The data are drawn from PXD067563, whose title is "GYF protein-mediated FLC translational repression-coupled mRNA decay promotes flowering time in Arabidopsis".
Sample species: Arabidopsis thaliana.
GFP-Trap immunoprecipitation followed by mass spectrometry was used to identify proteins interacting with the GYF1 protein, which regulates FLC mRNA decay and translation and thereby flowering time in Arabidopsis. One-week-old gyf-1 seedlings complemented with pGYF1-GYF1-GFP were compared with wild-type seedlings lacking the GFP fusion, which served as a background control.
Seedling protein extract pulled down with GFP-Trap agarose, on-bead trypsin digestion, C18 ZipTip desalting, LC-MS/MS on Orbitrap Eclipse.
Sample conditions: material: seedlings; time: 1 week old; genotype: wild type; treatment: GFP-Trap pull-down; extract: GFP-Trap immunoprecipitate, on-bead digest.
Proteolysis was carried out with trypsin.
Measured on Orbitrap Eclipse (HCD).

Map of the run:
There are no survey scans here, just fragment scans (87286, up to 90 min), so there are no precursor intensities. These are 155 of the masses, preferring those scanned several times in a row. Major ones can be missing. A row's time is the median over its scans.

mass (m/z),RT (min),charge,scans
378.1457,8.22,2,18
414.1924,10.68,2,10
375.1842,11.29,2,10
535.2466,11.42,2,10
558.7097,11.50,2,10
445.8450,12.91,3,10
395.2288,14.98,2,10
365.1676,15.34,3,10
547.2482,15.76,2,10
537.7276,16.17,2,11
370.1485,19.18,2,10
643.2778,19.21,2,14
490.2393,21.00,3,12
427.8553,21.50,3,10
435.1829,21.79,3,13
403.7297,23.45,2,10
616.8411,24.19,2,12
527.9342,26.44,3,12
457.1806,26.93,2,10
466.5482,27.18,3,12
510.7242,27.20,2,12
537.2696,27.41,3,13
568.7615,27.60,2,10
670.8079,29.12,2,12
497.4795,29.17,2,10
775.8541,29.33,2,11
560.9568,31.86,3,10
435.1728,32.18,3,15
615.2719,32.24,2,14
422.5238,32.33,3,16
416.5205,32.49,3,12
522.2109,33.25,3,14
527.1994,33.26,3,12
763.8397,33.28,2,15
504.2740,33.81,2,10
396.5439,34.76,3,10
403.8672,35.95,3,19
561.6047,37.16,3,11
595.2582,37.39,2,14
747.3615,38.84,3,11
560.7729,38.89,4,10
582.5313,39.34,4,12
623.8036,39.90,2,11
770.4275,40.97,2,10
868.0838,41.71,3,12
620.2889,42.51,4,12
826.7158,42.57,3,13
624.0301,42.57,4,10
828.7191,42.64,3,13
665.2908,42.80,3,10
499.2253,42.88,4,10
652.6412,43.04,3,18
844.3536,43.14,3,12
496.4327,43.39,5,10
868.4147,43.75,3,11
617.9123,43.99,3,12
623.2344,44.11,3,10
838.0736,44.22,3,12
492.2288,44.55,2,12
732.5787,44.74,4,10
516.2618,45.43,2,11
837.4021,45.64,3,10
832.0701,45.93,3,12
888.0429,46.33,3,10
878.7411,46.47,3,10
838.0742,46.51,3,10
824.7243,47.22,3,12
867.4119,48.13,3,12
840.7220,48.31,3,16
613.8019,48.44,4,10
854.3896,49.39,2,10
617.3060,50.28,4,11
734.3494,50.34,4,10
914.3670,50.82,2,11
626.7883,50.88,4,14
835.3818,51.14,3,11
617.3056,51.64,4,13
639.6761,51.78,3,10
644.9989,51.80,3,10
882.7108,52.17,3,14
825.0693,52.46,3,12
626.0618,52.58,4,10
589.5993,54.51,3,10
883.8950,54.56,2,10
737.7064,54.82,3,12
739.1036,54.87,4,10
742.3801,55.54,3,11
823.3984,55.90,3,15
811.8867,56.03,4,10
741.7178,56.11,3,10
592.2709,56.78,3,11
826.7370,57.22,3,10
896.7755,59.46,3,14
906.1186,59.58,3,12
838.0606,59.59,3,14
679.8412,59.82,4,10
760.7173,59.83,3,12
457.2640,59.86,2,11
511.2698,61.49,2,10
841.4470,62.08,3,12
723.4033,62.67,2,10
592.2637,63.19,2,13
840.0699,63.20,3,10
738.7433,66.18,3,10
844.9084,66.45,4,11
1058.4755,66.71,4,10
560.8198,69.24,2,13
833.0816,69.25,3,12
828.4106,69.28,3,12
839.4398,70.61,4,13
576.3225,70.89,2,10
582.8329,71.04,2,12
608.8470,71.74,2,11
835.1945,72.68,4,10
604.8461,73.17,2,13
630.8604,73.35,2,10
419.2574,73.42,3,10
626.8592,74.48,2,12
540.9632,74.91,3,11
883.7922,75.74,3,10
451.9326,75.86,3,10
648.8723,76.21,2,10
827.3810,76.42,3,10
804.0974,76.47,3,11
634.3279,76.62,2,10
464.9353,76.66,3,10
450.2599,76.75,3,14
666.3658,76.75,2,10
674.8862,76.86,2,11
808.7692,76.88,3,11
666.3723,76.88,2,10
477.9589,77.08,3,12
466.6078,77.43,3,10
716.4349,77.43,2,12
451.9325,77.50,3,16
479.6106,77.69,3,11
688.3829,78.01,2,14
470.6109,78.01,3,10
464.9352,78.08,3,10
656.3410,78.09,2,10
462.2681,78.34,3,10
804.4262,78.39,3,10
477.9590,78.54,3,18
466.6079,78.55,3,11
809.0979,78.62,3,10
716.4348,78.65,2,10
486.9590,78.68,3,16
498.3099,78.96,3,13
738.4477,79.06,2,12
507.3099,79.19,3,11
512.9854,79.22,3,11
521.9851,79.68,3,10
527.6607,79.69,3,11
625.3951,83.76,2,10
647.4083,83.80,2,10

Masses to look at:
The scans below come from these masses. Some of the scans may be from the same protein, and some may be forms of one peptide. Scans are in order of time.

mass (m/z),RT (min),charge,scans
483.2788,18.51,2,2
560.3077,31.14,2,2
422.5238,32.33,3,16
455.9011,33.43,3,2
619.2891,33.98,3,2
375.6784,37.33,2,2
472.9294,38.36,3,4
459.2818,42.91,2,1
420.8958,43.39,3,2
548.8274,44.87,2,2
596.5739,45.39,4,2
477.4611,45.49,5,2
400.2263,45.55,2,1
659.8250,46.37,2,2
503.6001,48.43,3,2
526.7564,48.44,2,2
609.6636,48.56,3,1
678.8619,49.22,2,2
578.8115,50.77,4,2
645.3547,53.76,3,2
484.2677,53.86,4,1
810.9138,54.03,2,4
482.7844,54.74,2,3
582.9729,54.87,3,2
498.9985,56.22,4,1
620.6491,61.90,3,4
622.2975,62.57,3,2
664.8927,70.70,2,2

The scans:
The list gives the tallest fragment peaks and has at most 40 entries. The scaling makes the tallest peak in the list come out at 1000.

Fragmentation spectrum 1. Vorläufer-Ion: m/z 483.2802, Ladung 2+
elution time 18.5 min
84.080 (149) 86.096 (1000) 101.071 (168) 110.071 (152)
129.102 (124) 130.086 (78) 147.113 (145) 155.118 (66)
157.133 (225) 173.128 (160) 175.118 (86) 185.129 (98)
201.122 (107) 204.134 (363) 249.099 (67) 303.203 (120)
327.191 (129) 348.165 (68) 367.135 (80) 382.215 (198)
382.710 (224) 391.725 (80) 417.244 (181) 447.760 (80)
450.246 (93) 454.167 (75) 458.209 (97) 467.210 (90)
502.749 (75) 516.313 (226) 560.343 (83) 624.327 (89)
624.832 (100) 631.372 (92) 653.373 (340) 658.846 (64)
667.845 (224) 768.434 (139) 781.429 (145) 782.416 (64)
Candidate peptides:
- ALQHVLER, 99%
Source protein: AT3g23700/MYM9_3 (SRRP1, Q9LK47)
Ions assigned:
175.118 y1+
417.244 y3+
516.313 y4+
653.373 y5+
327.191 y5++
781.429 y6+
447.760 y7++
185.129 b2+
450.246 b4+
382.215 y6-H2O++
382.710 y6-NH3++
157.133 a2+
86.096 imm(L/I)
101.071 imm(Q)
110.071 imm(H)
Likely co-fragmented peptide: LSGGDHIHAGTVVGK, 3+, precursor 483.26. Ions: y1+ 147.113, b2+ 201.122, y2+ 204.134, y3+ 303.203, y6+ 560.343, y7+ 631.372, y8+ 768.434

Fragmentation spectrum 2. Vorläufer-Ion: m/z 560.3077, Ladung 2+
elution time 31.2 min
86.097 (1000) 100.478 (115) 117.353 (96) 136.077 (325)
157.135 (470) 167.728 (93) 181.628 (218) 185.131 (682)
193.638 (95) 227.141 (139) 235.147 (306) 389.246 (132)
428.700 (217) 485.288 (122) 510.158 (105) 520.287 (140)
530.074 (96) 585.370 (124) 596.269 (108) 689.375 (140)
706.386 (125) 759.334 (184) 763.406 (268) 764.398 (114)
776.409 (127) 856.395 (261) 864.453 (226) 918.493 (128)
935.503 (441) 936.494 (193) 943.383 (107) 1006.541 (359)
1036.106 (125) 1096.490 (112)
Candidate peptides:
- IAATGSVMIEK, 99%
Source protein: Glucosamine 6-phosphate N-acetyltransferase (GNA1, Q9LFU9)
Ions assigned:
389.246 y3+
520.287 y4+
706.386 y6+
763.406 y7+
864.453 y8+
935.503 y9+
1006.541 y10+
185.131 b2+
689.375 y6-NH3+
157.135 a2+
86.097 imm(L/I)

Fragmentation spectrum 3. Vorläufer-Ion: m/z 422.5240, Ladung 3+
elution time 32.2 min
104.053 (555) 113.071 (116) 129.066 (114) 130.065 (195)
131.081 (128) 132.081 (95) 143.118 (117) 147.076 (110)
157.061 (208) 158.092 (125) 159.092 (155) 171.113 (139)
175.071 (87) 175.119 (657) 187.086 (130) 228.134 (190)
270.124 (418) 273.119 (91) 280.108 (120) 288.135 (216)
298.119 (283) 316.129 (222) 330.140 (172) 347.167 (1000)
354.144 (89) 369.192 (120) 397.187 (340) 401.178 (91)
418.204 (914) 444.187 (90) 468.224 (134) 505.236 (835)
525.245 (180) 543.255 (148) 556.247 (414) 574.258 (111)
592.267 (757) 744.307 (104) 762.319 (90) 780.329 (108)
Candidate peptides: not identified

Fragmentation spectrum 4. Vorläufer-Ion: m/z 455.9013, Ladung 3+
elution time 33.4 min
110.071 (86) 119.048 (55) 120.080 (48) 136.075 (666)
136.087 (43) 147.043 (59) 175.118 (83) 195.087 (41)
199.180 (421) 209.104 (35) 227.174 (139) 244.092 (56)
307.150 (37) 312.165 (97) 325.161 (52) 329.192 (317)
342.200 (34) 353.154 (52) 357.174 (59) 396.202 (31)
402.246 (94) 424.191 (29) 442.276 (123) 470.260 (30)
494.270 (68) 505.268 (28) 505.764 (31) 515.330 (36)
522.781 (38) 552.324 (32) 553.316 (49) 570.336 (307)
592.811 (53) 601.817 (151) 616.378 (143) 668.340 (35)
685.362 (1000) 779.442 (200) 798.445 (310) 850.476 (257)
Candidate peptides:
- YGTGHAYTINLR, 99%
Source protein: Alpha/beta-Hydrolases superfamily protein (At3g15650, F4J010)
Ions assigned:
175.118 y1+
402.246 y3+
515.330 y4+
616.378 y5+
779.442 y6+
850.476 y7+
494.270 y8++
522.781 y9++
601.817 y11++
592.811 y11-H2O++
353.154 int. GTGH
110.071 imm(H)
136.075 imm(Y)
Likely co-fragmented peptide: ILDQIPGR, 2+, precursor 456.27. Ions: b2+ 227.174, y3+ 329.192, b3+ 342.200, y4+ 442.276, b4+ 470.260, y5+ 570.336, y6+ 685.362, y7+ 798.445

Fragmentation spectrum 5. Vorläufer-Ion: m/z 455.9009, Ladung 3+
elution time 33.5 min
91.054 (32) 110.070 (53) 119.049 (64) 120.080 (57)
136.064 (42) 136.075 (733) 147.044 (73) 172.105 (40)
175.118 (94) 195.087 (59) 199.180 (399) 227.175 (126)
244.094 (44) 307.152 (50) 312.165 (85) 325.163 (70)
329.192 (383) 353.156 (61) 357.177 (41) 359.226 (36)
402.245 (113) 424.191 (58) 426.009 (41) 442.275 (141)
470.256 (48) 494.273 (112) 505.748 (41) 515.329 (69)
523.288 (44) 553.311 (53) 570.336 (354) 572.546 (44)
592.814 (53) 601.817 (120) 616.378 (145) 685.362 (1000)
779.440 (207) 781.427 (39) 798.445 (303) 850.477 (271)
Same precursor as scan 4 and at about the same time. Shared peaks include scan 4's y1+, y3+, y4+, y5+, y6+, y7+, y8++ and y11++.
Candidate peptides:
- YGTGHAYTINLR, 99%
Source protein: Alpha/beta-Hydrolases superfamily protein (At3g15650, F4J010)
Ions assigned:
175.118 y1+
402.245 y3+
515.329 y4+
616.378 y5+
779.440 y6+
850.477 y7+
494.273 y8++
601.817 y11++
592.814 y11-H2O++
353.156 int. GTGH
110.070 imm(H)
136.075 imm(Y)
Likely co-fragmented peptide: ILDQIPGR, 2+, precursor 456.27. Ions: b2+ 227.175, y3+ 329.192, y4+ 442.275, y5+ 570.336, y6+ 685.362, y7+ 798.445

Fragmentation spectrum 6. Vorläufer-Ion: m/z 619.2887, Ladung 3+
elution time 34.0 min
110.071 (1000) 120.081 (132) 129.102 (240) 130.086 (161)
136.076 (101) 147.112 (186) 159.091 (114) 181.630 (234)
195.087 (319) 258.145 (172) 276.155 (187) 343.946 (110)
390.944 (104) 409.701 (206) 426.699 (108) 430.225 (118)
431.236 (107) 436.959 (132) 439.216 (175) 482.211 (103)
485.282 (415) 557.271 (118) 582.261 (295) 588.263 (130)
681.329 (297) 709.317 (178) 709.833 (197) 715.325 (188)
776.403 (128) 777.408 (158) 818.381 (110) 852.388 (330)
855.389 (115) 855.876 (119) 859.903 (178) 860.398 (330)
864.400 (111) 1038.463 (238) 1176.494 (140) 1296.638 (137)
Candidate peptides:
- HGGSGSVVHWHFEYEK, 99%
Source protein: MLP-like protein 34 (MLP34, Q9SSK7)
Ions assigned:
147.112 y1+
276.155 y2+
439.216 y3+
715.325 y5+
852.388 y6+
426.699 y6++
1038.463 y7+
588.263 y8++
859.903 y15++
195.087 b2+
582.261 b7+
681.329 b8+
818.381 b9+
409.701 b9++
709.317 b13++
855.389 b15++
129.102 y1-H2O+
130.086 y1-NH3+
258.145 y2-H2O+
110.071 imm(H)
120.081 imm(F)
136.076 imm(Y)
159.091 imm(W)
860.398 y15++ isotope

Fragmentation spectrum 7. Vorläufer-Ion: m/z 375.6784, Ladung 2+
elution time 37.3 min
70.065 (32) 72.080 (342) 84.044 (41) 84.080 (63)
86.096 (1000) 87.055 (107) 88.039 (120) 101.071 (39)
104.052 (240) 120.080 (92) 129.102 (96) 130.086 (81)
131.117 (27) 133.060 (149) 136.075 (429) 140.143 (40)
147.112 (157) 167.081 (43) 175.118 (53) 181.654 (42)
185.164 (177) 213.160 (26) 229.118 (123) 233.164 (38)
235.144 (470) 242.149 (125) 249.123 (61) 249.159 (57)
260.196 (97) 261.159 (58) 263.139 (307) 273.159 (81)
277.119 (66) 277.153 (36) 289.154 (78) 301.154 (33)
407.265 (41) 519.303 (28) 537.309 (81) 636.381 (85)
Candidate peptides: no peptide assigned

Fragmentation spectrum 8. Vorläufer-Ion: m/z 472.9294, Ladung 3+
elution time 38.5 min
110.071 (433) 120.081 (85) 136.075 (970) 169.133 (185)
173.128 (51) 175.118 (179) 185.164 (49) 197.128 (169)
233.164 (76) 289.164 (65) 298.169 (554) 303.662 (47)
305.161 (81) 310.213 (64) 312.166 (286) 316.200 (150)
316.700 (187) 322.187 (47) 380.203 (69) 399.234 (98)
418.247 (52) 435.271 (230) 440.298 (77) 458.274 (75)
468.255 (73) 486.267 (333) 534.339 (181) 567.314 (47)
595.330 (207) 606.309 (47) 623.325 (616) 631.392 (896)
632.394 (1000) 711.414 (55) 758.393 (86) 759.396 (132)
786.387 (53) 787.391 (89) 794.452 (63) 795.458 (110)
Candidate peptides:
- RLESHYPVLFR, 99%
Source protein: Glycine dehydrogenase (decarboxylating) 2, mitochondrial (GLDP2, O80988)
Ions assigned:
175.118 y1+
322.187 y2+
435.271 y3+
534.339 y4+
631.392 y5+
316.200 y5++
794.452 y6+
399.234 b3+
486.267 b4+
623.325 b5+
312.166 b5++
786.387 b6+
305.161 y2-NH3+
418.247 y3-NH3+
468.255 b4-H2O+
458.274 a4+
595.330 a5+
758.393 a6+
169.133 int. PV-CO
197.128 int. PV
310.213 int. PVL
110.071 imm(H)
120.081 imm(F)
136.075 imm(Y)

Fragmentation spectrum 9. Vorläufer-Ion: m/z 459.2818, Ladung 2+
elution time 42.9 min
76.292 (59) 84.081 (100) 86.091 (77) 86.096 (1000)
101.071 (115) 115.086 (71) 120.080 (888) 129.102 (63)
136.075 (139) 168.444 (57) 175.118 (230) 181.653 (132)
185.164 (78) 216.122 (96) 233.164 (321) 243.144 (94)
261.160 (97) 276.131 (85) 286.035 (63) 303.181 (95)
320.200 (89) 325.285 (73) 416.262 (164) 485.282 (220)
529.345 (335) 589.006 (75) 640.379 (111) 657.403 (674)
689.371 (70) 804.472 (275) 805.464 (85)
Candidate peptides:
- IFQIIQR, 99%
Source protein: Isoleucine--tRNA ligase, chloroplastic/mitochondrial (OVA2, Q8RXK8)
Ions assigned:
175.118 y1+
303.181 y2+
416.262 y3+
529.345 y4+
657.403 y5+
804.472 y6+
261.160 b2+
640.379 y5-NH3+
233.164 a2+
86.096 imm(L/I)
101.071 imm(Q)
120.080 imm(F)

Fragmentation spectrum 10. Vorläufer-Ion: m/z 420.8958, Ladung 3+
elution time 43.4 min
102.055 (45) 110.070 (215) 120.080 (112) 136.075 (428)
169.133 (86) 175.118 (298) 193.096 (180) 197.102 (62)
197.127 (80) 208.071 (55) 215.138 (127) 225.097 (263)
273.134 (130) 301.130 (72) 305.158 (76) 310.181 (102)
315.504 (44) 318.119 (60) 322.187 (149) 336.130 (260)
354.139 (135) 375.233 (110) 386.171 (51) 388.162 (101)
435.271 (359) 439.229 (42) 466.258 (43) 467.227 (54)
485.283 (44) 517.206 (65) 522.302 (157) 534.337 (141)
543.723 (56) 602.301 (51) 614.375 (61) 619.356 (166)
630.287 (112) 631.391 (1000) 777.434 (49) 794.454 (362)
Against scan 8, the neutral mass is about 156.10 Da lighter. Shared peaks include that scan's y1+, y2+, y3+, y4+, y5+ and y6+. Moved by the same mass: scan 8's b5+ to 467.227 (b4+ here), b6+ to 630.287 (b5+ here).
Candidate peptides:
- LESHYPVLFR, 99%
Source protein: Glycine dehydrogenase (decarboxylating) 2, mitochondrial (GLDP2, O80988)
Ions assigned:
175.118 y1+
322.187 y2+
435.271 y3+
534.337 y4+
631.391 y5+
794.454 y6+
466.258 y7++
467.227 b4+
630.287 b5+
305.158 y2-NH3+
777.434 y6-NH3+
215.138 a2+
439.229 a4+
169.133 int. PV-CO
197.102 int. SH-CO
197.127 int. PV
225.097 int. SH
273.134 int. HY-CO
301.130 int. HY
336.130 int. ESH-H2O
354.139 int. ESH
388.162 int. SHY
517.206 int. ESHY
102.055 imm(E)
110.070 imm(H)
120.080 imm(F)
136.075 imm(Y)

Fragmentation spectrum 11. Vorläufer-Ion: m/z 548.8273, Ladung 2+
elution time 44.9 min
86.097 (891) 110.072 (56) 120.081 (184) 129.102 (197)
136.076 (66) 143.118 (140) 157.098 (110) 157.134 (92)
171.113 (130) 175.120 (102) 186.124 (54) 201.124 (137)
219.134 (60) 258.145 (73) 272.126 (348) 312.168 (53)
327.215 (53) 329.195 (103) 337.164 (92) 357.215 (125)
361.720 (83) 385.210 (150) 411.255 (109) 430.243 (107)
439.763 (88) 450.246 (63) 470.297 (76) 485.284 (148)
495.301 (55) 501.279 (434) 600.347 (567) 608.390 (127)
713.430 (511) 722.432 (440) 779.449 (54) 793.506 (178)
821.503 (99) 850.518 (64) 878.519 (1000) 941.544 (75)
Candidate peptides:
- GVNLLVATPGR, 99%
Source protein: DEAD-box ATP-dependent RNA helicase 27 (RH27, Q9SB89)
Ions assigned:
175.120 y1+
329.195 y3+
430.243 y4+
501.279 y5+
600.347 y6+
713.430 y7+
157.098 b2+
312.168 y3-NH3+
129.102 a2+
143.118 int. VA-CO
171.113 int. VA
86.097 imm(L/I)

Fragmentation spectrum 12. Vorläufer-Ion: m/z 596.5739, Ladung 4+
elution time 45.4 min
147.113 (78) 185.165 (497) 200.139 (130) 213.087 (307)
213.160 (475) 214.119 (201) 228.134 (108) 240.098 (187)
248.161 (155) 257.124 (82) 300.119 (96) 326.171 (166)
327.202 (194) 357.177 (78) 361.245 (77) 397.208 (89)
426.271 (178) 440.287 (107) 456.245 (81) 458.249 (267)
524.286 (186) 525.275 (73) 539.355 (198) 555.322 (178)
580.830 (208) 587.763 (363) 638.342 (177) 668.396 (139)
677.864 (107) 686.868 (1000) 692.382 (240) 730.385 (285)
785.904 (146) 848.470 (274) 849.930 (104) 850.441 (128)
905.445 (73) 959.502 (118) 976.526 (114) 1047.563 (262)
Candidate peptides:
- VLVNIEQQSPDIAQGVHGHLTK, 99%
Source protein: S-adenosylmethionine synthase 3 (METK3, Q9SJL8) (or a close relative)
Ions assigned:
147.113 y1+
248.161 y2+
361.245 y3+
555.322 y5+
692.382 y6+
848.470 y8+
976.526 y9+
1047.563 y10+
524.286 y10++
580.830 y11++
638.342 y12++
686.868 y13++
458.249 y13+++
730.385 y14++
213.160 b2+
426.271 b4+
539.355 b5+
668.396 b6+
959.502 y9-NH3+
677.864 y13-H2O++
785.904 y15-NH3++
849.930 y16-NH3++
185.165 a2+
200.139 int. NI-CO
213.087 int. PD
214.119 int. VN
228.134 int. NI
257.124 int. QQ
300.119 int. SPD
326.171 int. PDI
327.202 int. LVN
357.177 int. NIE
397.208 int. PDIA
440.287 int. LVNI
456.245 int. VNIE

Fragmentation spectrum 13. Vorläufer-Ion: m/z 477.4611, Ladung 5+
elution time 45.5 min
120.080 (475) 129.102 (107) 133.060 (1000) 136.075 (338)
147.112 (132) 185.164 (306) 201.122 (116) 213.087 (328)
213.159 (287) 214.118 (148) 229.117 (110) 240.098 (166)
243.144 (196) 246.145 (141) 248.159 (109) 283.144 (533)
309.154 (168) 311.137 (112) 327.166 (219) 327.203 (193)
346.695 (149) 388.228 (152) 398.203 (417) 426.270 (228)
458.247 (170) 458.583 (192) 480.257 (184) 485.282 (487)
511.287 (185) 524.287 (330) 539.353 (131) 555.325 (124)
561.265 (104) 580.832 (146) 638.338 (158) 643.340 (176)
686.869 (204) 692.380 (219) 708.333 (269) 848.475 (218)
Same neutral mass as scan 12, in a different charge state and at about the same time. Recurring here: that scan's y5+, y6+, y8+, y10++, y11++, y12++, y13++ and y13+++.
Candidate peptides:
- VLVNIEQQSPDIAQGVHGHLTK, 99%
Source protein: S-adenosylmethionine synthase 3 (METK3, Q9SJL8) (or a close relative)
Ions assigned:
147.112 y1+
248.159 y2+
555.325 y5+
692.380 y6+
346.695 y6++
848.475 y8+
524.287 y10++
580.832 y11++
638.338 y12++
686.869 y13++
458.247 y13+++
213.159 b2+
426.270 b4+
539.353 b5+
129.102 y1-H2O+
480.257 y9-NH3++
185.164 a2+
327.203 int. LVN
458.583 y13+++ isotope

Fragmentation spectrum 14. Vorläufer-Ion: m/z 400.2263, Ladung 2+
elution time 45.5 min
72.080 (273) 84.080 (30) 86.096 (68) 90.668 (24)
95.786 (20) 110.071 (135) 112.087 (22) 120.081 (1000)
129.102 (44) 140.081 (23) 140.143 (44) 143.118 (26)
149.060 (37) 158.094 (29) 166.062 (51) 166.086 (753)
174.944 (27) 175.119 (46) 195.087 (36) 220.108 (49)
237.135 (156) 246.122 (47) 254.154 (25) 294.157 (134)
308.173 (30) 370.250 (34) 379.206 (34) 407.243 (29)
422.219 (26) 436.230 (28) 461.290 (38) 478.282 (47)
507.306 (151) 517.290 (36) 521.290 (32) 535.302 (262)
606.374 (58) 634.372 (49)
Candidate peptides:
- VHGLAGVF, 99%
Source protein: Glycine dehydrogenase (decarboxylating) 2, mitochondrial (GLDP2, O80988)
Ions assigned:
166.086 y1+
237.135 b2+
294.157 b3+
407.243 b4+
478.282 b5+
535.302 b6+
634.372 b7+
517.290 b6-H2O+
507.306 a6+
606.374 a7+
195.087 int. HG
308.173 int. HGL
72.080 imm(V)
86.096 imm(L/I)
110.071 imm(H)
120.081 imm(F)

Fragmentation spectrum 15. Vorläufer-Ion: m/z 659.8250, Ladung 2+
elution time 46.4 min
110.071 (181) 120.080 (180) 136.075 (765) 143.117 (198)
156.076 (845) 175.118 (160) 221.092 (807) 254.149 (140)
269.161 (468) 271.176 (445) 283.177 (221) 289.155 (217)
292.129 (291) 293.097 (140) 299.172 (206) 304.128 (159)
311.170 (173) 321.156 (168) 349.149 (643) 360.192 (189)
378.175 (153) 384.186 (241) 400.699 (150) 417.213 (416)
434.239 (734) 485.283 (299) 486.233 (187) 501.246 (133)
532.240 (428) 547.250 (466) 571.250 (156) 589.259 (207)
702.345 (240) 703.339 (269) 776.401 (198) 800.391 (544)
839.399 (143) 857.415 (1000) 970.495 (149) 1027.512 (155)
Candidate peptides:
- YGAGIGPGVYDIH, 99%
Source protein: 5-methyltetrahydropteroyltriglutamate--homocysteine methyltransferase 1 (MS1, O50008) (or a close relative)
Ions assigned:
156.076 y1+
269.161 y2+
384.186 y3+
547.250 y4+
703.339 y6+
800.391 y7+
400.699 y7++
857.415 y8+
970.495 y9+
1027.512 y10+
221.092 b2+
292.129 b3+
349.149 b4+
839.399 y8-H2O+
501.246 b6-H2O+
321.156 a4+
254.149 int. PGV
299.172 int. GAGI
311.170 int. GPGV
417.213 int. PGVY
532.240 int. PGVYD
110.071 imm(H)
136.075 imm(Y)

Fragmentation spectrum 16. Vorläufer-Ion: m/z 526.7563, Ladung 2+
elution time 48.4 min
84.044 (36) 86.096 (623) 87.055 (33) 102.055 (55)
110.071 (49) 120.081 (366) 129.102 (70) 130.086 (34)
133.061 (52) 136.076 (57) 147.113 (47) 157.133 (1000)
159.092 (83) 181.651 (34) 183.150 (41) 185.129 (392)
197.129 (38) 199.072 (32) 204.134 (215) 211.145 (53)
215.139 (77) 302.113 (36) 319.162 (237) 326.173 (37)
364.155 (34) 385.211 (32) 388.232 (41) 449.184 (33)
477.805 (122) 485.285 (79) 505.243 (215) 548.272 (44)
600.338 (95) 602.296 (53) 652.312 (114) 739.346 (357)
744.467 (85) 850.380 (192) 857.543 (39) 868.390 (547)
Candidate peptides:
- ALESFWDGK, 99%
Source protein: 5-methyltetrahydropteroyltriglutamate--homocysteine methyltransferase 1 (MS1, O50008) (or a close relative)
Ions assigned:
147.113 y1+
204.134 y2+
319.162 y3+
505.243 y4+
652.312 y5+
739.346 y6+
868.390 y7+
185.129 b2+
548.272 b5+
129.102 y1-H2O+
130.086 y1-NH3+
850.380 y7-H2O+
157.133 a2+
302.113 int. WD
449.184 int. FWD
84.044 imm(E-H2O)
86.096 imm(L/I)
102.055 imm(E)
120.081 imm(F)
159.092 imm(W)

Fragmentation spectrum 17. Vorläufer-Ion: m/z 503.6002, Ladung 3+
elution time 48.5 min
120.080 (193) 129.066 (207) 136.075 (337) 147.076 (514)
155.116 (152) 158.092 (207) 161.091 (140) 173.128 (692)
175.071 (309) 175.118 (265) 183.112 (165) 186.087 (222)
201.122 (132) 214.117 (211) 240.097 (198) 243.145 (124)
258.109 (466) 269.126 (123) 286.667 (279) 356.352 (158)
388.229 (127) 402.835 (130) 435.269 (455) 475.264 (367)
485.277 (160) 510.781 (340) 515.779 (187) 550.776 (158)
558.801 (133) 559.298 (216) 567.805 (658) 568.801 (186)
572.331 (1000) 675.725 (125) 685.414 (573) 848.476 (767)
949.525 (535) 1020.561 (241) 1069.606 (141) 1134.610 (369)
Candidate peptides:
- SSTVNATYIHFLR, 99%
Source protein: UDP-glycosyltransferase 74D1 (UGT74D1, Q9SKC5)
Ions assigned:
175.118 y1+
435.269 y3+
572.331 y4+
286.667 y4++
685.414 y5+
848.476 y6+
949.525 y7+
475.264 y7++
1020.561 y8+
510.781 y8++
1134.610 y9+
567.805 y9++
175.071 b2+
158.092 y1-NH3+
558.801 y9-H2O++
559.298 y9-NH3++
258.109 b3-H2O+
147.076 a2+
173.128 int. TV-CO
183.112 int. TV-H2O
186.087 int. NA
201.122 int. TV
214.117 int. VN
120.080 imm(F)
136.075 imm(Y)

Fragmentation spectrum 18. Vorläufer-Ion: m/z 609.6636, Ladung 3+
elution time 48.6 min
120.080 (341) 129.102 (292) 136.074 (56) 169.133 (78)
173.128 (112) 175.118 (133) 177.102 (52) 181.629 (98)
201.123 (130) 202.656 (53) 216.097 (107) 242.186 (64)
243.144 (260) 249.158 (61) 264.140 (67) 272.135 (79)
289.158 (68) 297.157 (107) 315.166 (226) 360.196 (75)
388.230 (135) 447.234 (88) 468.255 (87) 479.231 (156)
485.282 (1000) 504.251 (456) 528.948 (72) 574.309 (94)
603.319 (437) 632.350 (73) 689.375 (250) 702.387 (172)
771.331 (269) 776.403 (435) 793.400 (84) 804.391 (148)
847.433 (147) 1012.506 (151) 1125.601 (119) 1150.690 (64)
Candidate peptides:
- LKPPGEFGADIVVGSGQR, 90%
Source protein: Glycine dehydrogenase (decarboxylating) 2, mitochondrial (GLDP2, O80988)
Ions assigned:
175.118 y1+
360.196 y3+
447.234 y4+
504.251 y5+
603.319 y6+
702.387 y7+
793.400 y16++
242.186 b2+
1012.506 b10+
1125.601 b11+
120.080 imm(F)

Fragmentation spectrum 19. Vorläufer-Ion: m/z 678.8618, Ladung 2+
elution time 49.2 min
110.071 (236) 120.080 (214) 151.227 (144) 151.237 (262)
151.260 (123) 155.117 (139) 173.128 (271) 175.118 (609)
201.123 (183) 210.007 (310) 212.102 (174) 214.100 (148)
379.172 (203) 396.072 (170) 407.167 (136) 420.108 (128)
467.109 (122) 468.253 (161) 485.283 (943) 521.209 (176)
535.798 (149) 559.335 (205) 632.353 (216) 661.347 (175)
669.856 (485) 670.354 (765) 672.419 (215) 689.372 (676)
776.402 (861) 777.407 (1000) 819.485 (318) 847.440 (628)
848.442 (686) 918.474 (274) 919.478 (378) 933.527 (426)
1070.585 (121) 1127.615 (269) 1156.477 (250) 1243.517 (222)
Candidate peptides:
- QTGHNFLWVVR, 99%
Source protein: UDP-glycosyltransferase 74D1 (UGT74D1, Q9SKC5)
Ions assigned:
175.118 y1+
559.335 y4+
672.419 y5+
819.485 y6+
933.527 y7+
1070.585 y8+
535.798 y8++
1127.615 y9+
212.102 b2-H2O+
407.167 b4-NH3+
521.209 b5-NH3+
669.856 parent-H2O++
670.354 parent-NH3++
110.071 imm(H)
120.080 imm(F)

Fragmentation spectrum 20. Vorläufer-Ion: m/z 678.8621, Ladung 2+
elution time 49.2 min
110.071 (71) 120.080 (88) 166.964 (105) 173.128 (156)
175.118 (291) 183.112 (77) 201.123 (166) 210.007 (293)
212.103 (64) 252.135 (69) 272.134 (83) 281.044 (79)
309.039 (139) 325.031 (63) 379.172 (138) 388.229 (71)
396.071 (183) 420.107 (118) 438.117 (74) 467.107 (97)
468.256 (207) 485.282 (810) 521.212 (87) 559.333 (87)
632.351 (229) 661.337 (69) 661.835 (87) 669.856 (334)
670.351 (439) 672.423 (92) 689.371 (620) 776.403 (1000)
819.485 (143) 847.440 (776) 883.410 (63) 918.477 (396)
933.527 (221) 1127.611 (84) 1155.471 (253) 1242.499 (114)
The same precursor as scan 19 and at about the same time. Recurring here: scan 19's y1+, y4+, y5+, y6+, y7+ and y9+.
Candidate peptides:
- QTGHNFLWVVR, 99%
Source protein: UDP-glycosyltransferase 74D1 (UGT74D1, Q9SKC5)
Ions assigned:
175.118 y1+
559.333 y4+
672.423 y5+
819.485 y6+
933.527 y7+
1127.611 y9+
212.103 b2-H2O+
521.212 b5-NH3+
669.856 parent-H2O++
670.351 parent-NH3++
110.071 imm(H)
120.080 imm(F)

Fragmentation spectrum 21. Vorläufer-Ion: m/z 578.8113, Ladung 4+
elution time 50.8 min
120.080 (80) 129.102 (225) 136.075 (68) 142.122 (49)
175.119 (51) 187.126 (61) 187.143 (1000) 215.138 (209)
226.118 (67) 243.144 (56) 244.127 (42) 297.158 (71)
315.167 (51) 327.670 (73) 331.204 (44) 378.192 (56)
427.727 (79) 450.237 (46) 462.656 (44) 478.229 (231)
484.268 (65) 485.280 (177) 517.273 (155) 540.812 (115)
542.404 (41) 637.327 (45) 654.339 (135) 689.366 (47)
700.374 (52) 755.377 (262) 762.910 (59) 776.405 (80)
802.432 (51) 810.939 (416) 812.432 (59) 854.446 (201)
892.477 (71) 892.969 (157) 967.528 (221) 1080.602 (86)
Candidate peptides:
- TLADKYPSENLLLVTHGEGVR, 99%
Source protein: Phosphoglycerate mutase family protein (At3g60440, F4JBU0)
Ions assigned:
175.119 y1+
331.204 y3+
517.273 y5+
654.339 y6+
327.670 y6++
755.377 y7+
378.192 y7++
854.446 y8+
427.727 y8++
967.528 y9+
484.268 y9++
1080.602 y10+
540.812 y10++
810.939 y15++
892.477 y16++
215.138 b2+
802.432 y15-NH3++
187.143 a2+
244.127 int. DK
315.167 int. ADK
478.229 int. ADKY
136.075 imm(Y)

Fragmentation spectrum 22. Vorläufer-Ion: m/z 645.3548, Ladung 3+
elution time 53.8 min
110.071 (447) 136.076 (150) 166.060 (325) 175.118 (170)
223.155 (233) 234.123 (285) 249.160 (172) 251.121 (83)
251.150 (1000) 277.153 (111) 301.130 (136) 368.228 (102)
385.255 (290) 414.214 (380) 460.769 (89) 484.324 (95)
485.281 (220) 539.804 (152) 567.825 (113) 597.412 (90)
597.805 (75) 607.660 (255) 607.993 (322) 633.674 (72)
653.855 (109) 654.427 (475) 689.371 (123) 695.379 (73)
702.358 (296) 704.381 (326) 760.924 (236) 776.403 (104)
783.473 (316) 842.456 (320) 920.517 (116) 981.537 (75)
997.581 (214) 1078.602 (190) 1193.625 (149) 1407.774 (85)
Candidate peptides:
- LHYLTIDGTHEGLVPLR, 99%
Source protein: Eukaryotic translation initiation factor 2A (At1g73180, Q9CAT3)
Ions assigned:
175.118 y1+
385.255 y3+
484.324 y4+
597.412 y5+
654.427 y6+
783.473 y7+
460.769 y8++
1078.602 y10+
539.804 y10++
1193.625 y11+
653.855 y12++
704.381 y13++
760.924 y14++
842.456 y15++
607.660 y16+++
251.150 b2+
414.214 b3+
368.228 y3-NH3+
695.379 y13-H2O++
223.155 a2+
249.160 int. YL-CO
277.153 int. YL
301.130 int. HY
110.071 imm(H)
136.076 imm(Y)
607.993 y16+++ isotope

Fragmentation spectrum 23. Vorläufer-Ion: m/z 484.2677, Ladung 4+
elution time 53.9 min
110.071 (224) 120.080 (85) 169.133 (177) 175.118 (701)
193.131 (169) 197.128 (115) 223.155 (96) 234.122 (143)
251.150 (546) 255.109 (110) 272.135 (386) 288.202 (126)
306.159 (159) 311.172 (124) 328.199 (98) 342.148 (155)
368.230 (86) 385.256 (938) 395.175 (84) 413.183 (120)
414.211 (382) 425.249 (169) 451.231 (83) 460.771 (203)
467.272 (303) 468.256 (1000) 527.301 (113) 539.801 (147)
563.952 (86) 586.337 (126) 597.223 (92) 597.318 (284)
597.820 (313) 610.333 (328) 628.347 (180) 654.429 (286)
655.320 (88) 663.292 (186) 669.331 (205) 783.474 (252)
The same neutral mass as scan 22, in a different charge state and at about the same time. Recurring here: scan 22's b2+, b3+, y1+, y3+, y6+, y7+, y8++ and y10++.
Candidate peptides:
- LHYLTIDGTHEGLVPLR, 99%
Source protein: Eukaryotic translation initiation factor 2A (At1g73180, Q9CAT3)
Ions assigned:
175.118 y1+
288.202 y2+
385.256 y3+
193.131 y3++
654.429 y6+
783.474 y7+
460.771 y8++
539.801 y10++
597.318 y11++
251.150 b2+
414.211 b3+
527.301 b4+
628.347 b5+
669.331 b12++
368.230 y3-NH3+
610.333 b5-H2O+
223.155 a2+
169.133 int. VP-CO
197.128 int. VP
110.071 imm(H)
597.820 y11++ isotope

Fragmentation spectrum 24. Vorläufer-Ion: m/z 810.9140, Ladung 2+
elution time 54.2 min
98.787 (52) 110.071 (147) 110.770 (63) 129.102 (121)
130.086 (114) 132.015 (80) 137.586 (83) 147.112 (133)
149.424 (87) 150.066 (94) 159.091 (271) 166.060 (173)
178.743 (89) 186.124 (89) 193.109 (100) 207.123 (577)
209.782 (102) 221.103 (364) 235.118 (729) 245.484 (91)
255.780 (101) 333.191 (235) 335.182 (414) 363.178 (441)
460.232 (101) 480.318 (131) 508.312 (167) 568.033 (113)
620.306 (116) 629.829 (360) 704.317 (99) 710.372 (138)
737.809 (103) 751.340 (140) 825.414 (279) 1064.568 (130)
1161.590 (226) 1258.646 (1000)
Candidate peptides:
- GAPHPPSLLMADTWK, 90%
Source protein: Glycine dehydrogenase (decarboxylating) 2, mitochondrial (GLDP2, O80988) (or a close relative)
Ions assigned:
147.112 y1+
333.191 y2+
620.306 y5+
751.340 y6+
1161.590 y10+
1258.646 y11+
629.829 y11++
363.178 b4+
460.232 b5+
129.102 y1-H2O+
130.086 y1-NH3+
335.182 a4+
207.123 int. PH-CO
235.118 int. PH
508.312 int. PPSLL
110.071 imm(H)
159.091 imm(W)

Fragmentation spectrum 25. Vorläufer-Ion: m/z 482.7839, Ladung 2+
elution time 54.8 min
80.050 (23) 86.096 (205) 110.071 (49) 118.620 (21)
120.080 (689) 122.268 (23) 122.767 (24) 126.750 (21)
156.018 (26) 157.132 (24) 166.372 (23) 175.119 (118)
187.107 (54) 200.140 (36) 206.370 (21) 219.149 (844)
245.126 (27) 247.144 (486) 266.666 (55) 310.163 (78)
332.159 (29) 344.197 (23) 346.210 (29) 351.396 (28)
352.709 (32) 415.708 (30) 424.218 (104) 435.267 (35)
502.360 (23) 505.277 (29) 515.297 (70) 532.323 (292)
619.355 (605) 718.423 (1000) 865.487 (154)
Candidate peptides:
- VFVSPFIR, 90%
- VFVSPFLR, 5%
Source protein: Phosphoglycerate mutase family protein (At3g60440, F4JBU0)
Ions assigned (first sequence):
175.119 y1+
435.267 y3+
532.323 y4+
266.666 y4++
619.355 y5+
718.423 y6+
865.487 y7+
247.144 b2+
346.210 b3+
515.297 y4-NH3+
219.149 a2+
187.107 int. VS
245.126 int. PF
332.159 int. SPF
86.096 imm(L/I)
120.080 imm(F)

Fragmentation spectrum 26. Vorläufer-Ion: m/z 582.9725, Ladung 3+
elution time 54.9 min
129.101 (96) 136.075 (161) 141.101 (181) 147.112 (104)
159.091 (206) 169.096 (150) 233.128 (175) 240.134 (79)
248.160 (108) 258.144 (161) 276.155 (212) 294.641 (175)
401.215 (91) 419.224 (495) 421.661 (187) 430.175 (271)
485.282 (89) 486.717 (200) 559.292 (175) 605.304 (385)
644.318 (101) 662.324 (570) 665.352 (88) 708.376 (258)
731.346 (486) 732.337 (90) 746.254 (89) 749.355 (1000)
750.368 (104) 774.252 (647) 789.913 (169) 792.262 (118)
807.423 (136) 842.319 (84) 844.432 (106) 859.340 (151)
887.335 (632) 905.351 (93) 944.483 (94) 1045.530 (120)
Candidate peptides:
- APYSAVITHGFVLDEK, 90%
Source protein: Isoleucine--tRNA ligase, chloroplastic/mitochondrial (OVA2, Q8RXK8)
Ions assigned:
147.112 y1+
276.155 y2+
807.423 y7+
944.483 y8+
1045.530 y9+
708.376 y13++
789.913 y14++
559.292 y15+++
169.096 b2+
129.101 y1-H2O+
258.144 y2-H2O+
141.101 a2+
136.075 imm(Y)

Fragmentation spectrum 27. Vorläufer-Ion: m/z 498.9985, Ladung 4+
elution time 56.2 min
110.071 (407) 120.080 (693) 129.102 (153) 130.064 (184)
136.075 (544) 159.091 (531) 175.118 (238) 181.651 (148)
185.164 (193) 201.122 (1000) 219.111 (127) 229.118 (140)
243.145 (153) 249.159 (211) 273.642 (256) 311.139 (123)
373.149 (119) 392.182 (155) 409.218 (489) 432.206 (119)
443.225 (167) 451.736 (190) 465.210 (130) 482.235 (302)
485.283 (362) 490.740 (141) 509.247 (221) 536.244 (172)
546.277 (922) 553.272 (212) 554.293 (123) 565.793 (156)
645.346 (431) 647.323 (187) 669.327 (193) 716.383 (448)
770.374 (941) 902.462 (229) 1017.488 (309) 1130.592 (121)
Candidate peptides:
- KSEHAFYLDWAVHSFR, 95%
Source protein: 5-methyltetrahydropteroyltriglutamate--homocysteine methyltransferase 1 (MS1, O50008)
Ions assigned:
175.118 y1+
409.218 y3+
546.277 y4+
273.642 y4++
645.346 y5+
716.383 y6+
902.462 y7+
451.736 y7++
1017.488 y8+
509.247 y8++
565.793 y9++
647.323 y10++
482.235 b4+
553.272 b5+
432.206 b7++
443.225 y7-NH3++
465.210 b4-NH3+
536.244 b5-NH3+
201.122 int. LD-CO
219.111 int. AF
229.118 int. LD
311.139 int. FY
373.149 int. DWA
392.182 int. YLD
110.071 imm(H)
120.080 imm(F)
136.075 imm(Y)
159.091 imm(W)

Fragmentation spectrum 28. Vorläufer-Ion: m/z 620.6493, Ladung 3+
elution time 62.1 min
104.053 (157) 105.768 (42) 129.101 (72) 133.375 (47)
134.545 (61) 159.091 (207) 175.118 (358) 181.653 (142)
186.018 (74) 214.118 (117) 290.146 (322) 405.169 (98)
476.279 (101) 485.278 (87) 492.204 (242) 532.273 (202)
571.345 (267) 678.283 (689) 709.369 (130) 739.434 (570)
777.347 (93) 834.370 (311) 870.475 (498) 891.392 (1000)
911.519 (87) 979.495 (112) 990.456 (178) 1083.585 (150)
Candidate peptides:
- KLESLPAMVGGVWSDDR, 99%
Source protein: Importin subunit alpha-2 (IMPA2, F4JL11)
Ions assigned:
175.118 y1+
290.146 y2+
405.169 y3+
492.204 y4+
678.283 y5+
777.347 y6+
834.370 y7+
891.392 y8+
990.456 y9+
571.345 b5+
739.434 b7+
870.475 b8+
485.278 b9++
1083.585 b11+
214.118 int. VGG
104.053 imm(M)
159.091 imm(W)

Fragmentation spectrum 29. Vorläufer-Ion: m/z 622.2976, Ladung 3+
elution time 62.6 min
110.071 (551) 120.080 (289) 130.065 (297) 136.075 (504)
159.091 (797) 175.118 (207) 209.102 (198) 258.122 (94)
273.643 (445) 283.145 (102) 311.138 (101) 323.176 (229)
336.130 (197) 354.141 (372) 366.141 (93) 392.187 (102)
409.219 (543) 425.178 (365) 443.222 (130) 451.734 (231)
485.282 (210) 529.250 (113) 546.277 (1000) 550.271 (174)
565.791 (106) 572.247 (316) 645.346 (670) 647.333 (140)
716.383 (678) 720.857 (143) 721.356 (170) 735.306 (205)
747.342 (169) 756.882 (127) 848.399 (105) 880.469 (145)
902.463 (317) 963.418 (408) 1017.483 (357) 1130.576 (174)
Compared with scan 27, the neutral mass is about 128.09 Da lighter. The peaks in common include scan 27's y4+, y4++, y5+, y6+, y7+, y7++, y8+ and y9++. Moved by the same mass: that scan's b4+ to 354.141 (b3+ here), b5+ to 425.178 (b4+ here).
Candidate peptides:
- SEHAFYLDWAVHSFR, 99%
Source protein: 5-methyltetrahydropteroyltriglutamate--homocysteine methyltransferase 1 (MS1, O50008)
Ions assigned:
175.118 y1+
409.219 y3+
546.277 y4+
273.643 y4++
645.346 y5+
323.176 y5++
716.383 y6+
902.463 y7+
451.734 y7++
1017.483 y8+
1130.576 y9+
565.791 y9++
720.857 y11++
550.271 y13+++
354.141 b3+
425.178 b4+
572.247 b5+
735.306 b6+
848.399 b7+
963.418 b8+
392.187 y3-NH3+
529.250 y4-NH3+
443.222 y7-NH3++
336.130 b3-H2O+
209.102 int. HA
258.122 int. WA
283.145 int. FY-CO
311.138 int. FY
110.071 imm(H)
120.080 imm(F)
136.075 imm(Y)
159.091 imm(W)
721.356 y11++ isotope

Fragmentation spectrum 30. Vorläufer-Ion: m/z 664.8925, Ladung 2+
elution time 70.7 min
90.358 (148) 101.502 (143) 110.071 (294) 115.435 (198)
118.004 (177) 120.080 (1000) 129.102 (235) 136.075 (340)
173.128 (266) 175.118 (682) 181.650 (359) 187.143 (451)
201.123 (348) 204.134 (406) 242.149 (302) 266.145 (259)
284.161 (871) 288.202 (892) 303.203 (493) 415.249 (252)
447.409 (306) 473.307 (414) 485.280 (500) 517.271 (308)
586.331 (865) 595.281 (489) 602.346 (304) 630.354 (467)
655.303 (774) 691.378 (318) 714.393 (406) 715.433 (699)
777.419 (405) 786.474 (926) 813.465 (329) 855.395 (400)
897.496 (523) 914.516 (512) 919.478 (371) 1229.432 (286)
Candidate peptides:
- LSTLQALEGIVGK, 99%
Source protein: 5-methyltetrahydropteroyltriglutamate--homocysteine methyltransferase 1 (MS1, O50008)
Ions assigned:
204.134 y2+
303.203 y3+
473.307 y5+
602.346 y6+
715.433 y7+
786.474 y8+
914.516 y9+
201.123 b2+
415.249 b4+
129.102 y1-H2O+
897.496 y9-NH3+
284.161 b3-H2O+
173.128 a2+

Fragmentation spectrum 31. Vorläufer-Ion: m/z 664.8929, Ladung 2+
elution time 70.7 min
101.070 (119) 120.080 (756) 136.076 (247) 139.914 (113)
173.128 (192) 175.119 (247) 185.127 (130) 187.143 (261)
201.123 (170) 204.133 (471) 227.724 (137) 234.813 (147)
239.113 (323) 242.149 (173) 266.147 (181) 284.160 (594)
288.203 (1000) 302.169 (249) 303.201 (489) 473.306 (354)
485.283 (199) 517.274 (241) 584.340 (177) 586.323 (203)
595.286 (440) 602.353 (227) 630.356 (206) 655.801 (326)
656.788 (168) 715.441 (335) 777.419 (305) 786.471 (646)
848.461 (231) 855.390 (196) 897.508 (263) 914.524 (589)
The same precursor as scan 30 and at about the same time. The peaks in common include scan 30's b2+, y2+, y3+, y5+, y6+, y7+, y8+ and y9+.
Candidate peptides:
- LSTLQALEGIVGK, 99%
Source protein: 5-methyltetrahydropteroyltriglutamate--homocysteine methyltransferase 1 (MS1, O50008)
Ions assigned:
204.133 y2+
303.201 y3+
473.306 y5+
602.353 y6+
715.441 y7+
786.471 y8+
914.524 y9+
201.123 b2+
302.169 b3+
584.340 y6-H2O+
897.508 y9-NH3+
284.160 b3-H2O+
173.128 a2+
185.127 int. AL
242.149 int. LQ
101.070 imm(Q)

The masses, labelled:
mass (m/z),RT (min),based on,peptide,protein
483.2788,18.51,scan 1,ALQHVLER,SRRP1
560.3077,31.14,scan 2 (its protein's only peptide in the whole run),IAATGSVMIEK,GNA1 (rests on one peptide)
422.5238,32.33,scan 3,unlabelled,-
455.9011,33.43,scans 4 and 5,YGTGHAYTINLR,Alpha/beta-Hydrolases superfamily protein (F4J010)
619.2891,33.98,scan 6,HGGSGSVVHWHFEYEK,MLP34
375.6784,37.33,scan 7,unlabelled,-
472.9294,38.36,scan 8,RLESHYPVLFR,GLDP2
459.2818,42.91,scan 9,IFQIIQR,OVA2
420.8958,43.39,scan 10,LESHYPVLFR,GLDP2
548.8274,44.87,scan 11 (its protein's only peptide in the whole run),GVNLLVATPGR,RH27 (rests on one peptide)
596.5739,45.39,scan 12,VLVNIEQQSPDIAQGVHGHLTK,METK3 (or a close relative)
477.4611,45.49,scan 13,VLVNIEQQSPDIAQGVHGHLTK,METK3 (or a close relative)
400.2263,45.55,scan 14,VHGLAGVF,GLDP2
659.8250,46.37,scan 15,YGAGIGPGVYDIH,MS1 (or a close relative)
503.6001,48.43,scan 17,SSTVNATYIHFLR,UGT74D1
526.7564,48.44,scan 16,ALESFWDGK,MS1 (or a close relative)
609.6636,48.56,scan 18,LKPPGEFGADIVVGSGQR,GLDP2
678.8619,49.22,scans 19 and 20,QTGHNFLWVVR,UGT74D1
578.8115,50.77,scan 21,TLADKYPSENLLLVTHGEGVR,Phosphoglycerate mutase family protein (F4JBU0)
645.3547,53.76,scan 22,LHYLTIDGTHEGLVPLR,Eukaryotic translation initiation factor 2A (Q9CAT3)
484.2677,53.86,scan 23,LHYLTIDGTHEGLVPLR,Eukaryotic translation initiation factor 2A (Q9CAT3)
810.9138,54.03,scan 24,GAPHPPSLLMADTWK,GLDP2 (or a close relative)
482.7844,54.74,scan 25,VFVSPFIR,Phosphoglycerate mutase family protein (F4JBU0)
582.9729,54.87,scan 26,APYSAVITHGFVLDEK,OVA2
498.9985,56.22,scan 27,KSEHAFYLDWAVHSFR,MS1
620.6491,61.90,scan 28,KLESLPAMVGGVWSDDR,IMPA2
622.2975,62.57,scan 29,SEHAFYLDWAVHSFR,MS1
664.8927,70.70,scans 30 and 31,LSTLQALEGIVGK,MS1

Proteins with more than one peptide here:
- Scans 8, 10, 14, 18 and 24: 5 peptides of Glycine dehydrogenase (decarboxylating) 2, mitochondrial (GLDP2, O80988). These scans cover residues 328-345, 437-444, 872-882 and 976-990 of its 1044 residues. 1 of the peptides could also come from a close relative.
- Scans 9 and 26: 2 peptides of Isoleucine--tRNA ligase, chloroplastic/mitochondrial (OVA2, Q8RXK8). These scans cover residues 705-720 and 840-846 of its 1093 residues.
- Scans 15, 16, 27, 29, 30 and 31: 5 peptides of 5-methyltetrahydropteroyltriglutamate--homocysteine methyltransferase 1 (MS1, O50008). These scans cover residues 20-28, 307-319, 617-632 and 689-701 of its 765 residues. 2 of the peptides could also come from a close relative.
- Scans 17, 19 and 20: 2 peptides of UDP-glycosyltransferase 74D1 (UGT74D1, Q9SKC5). These scans cover residues 139-151 and 297-307 of its 456 residues.
- Scans 21 and 25: 2 peptides of Phosphoglycerate mutase family protein (At3g60440, F4JBU0). These scans cover residues 92-99 and 209-229 of its 291 residues.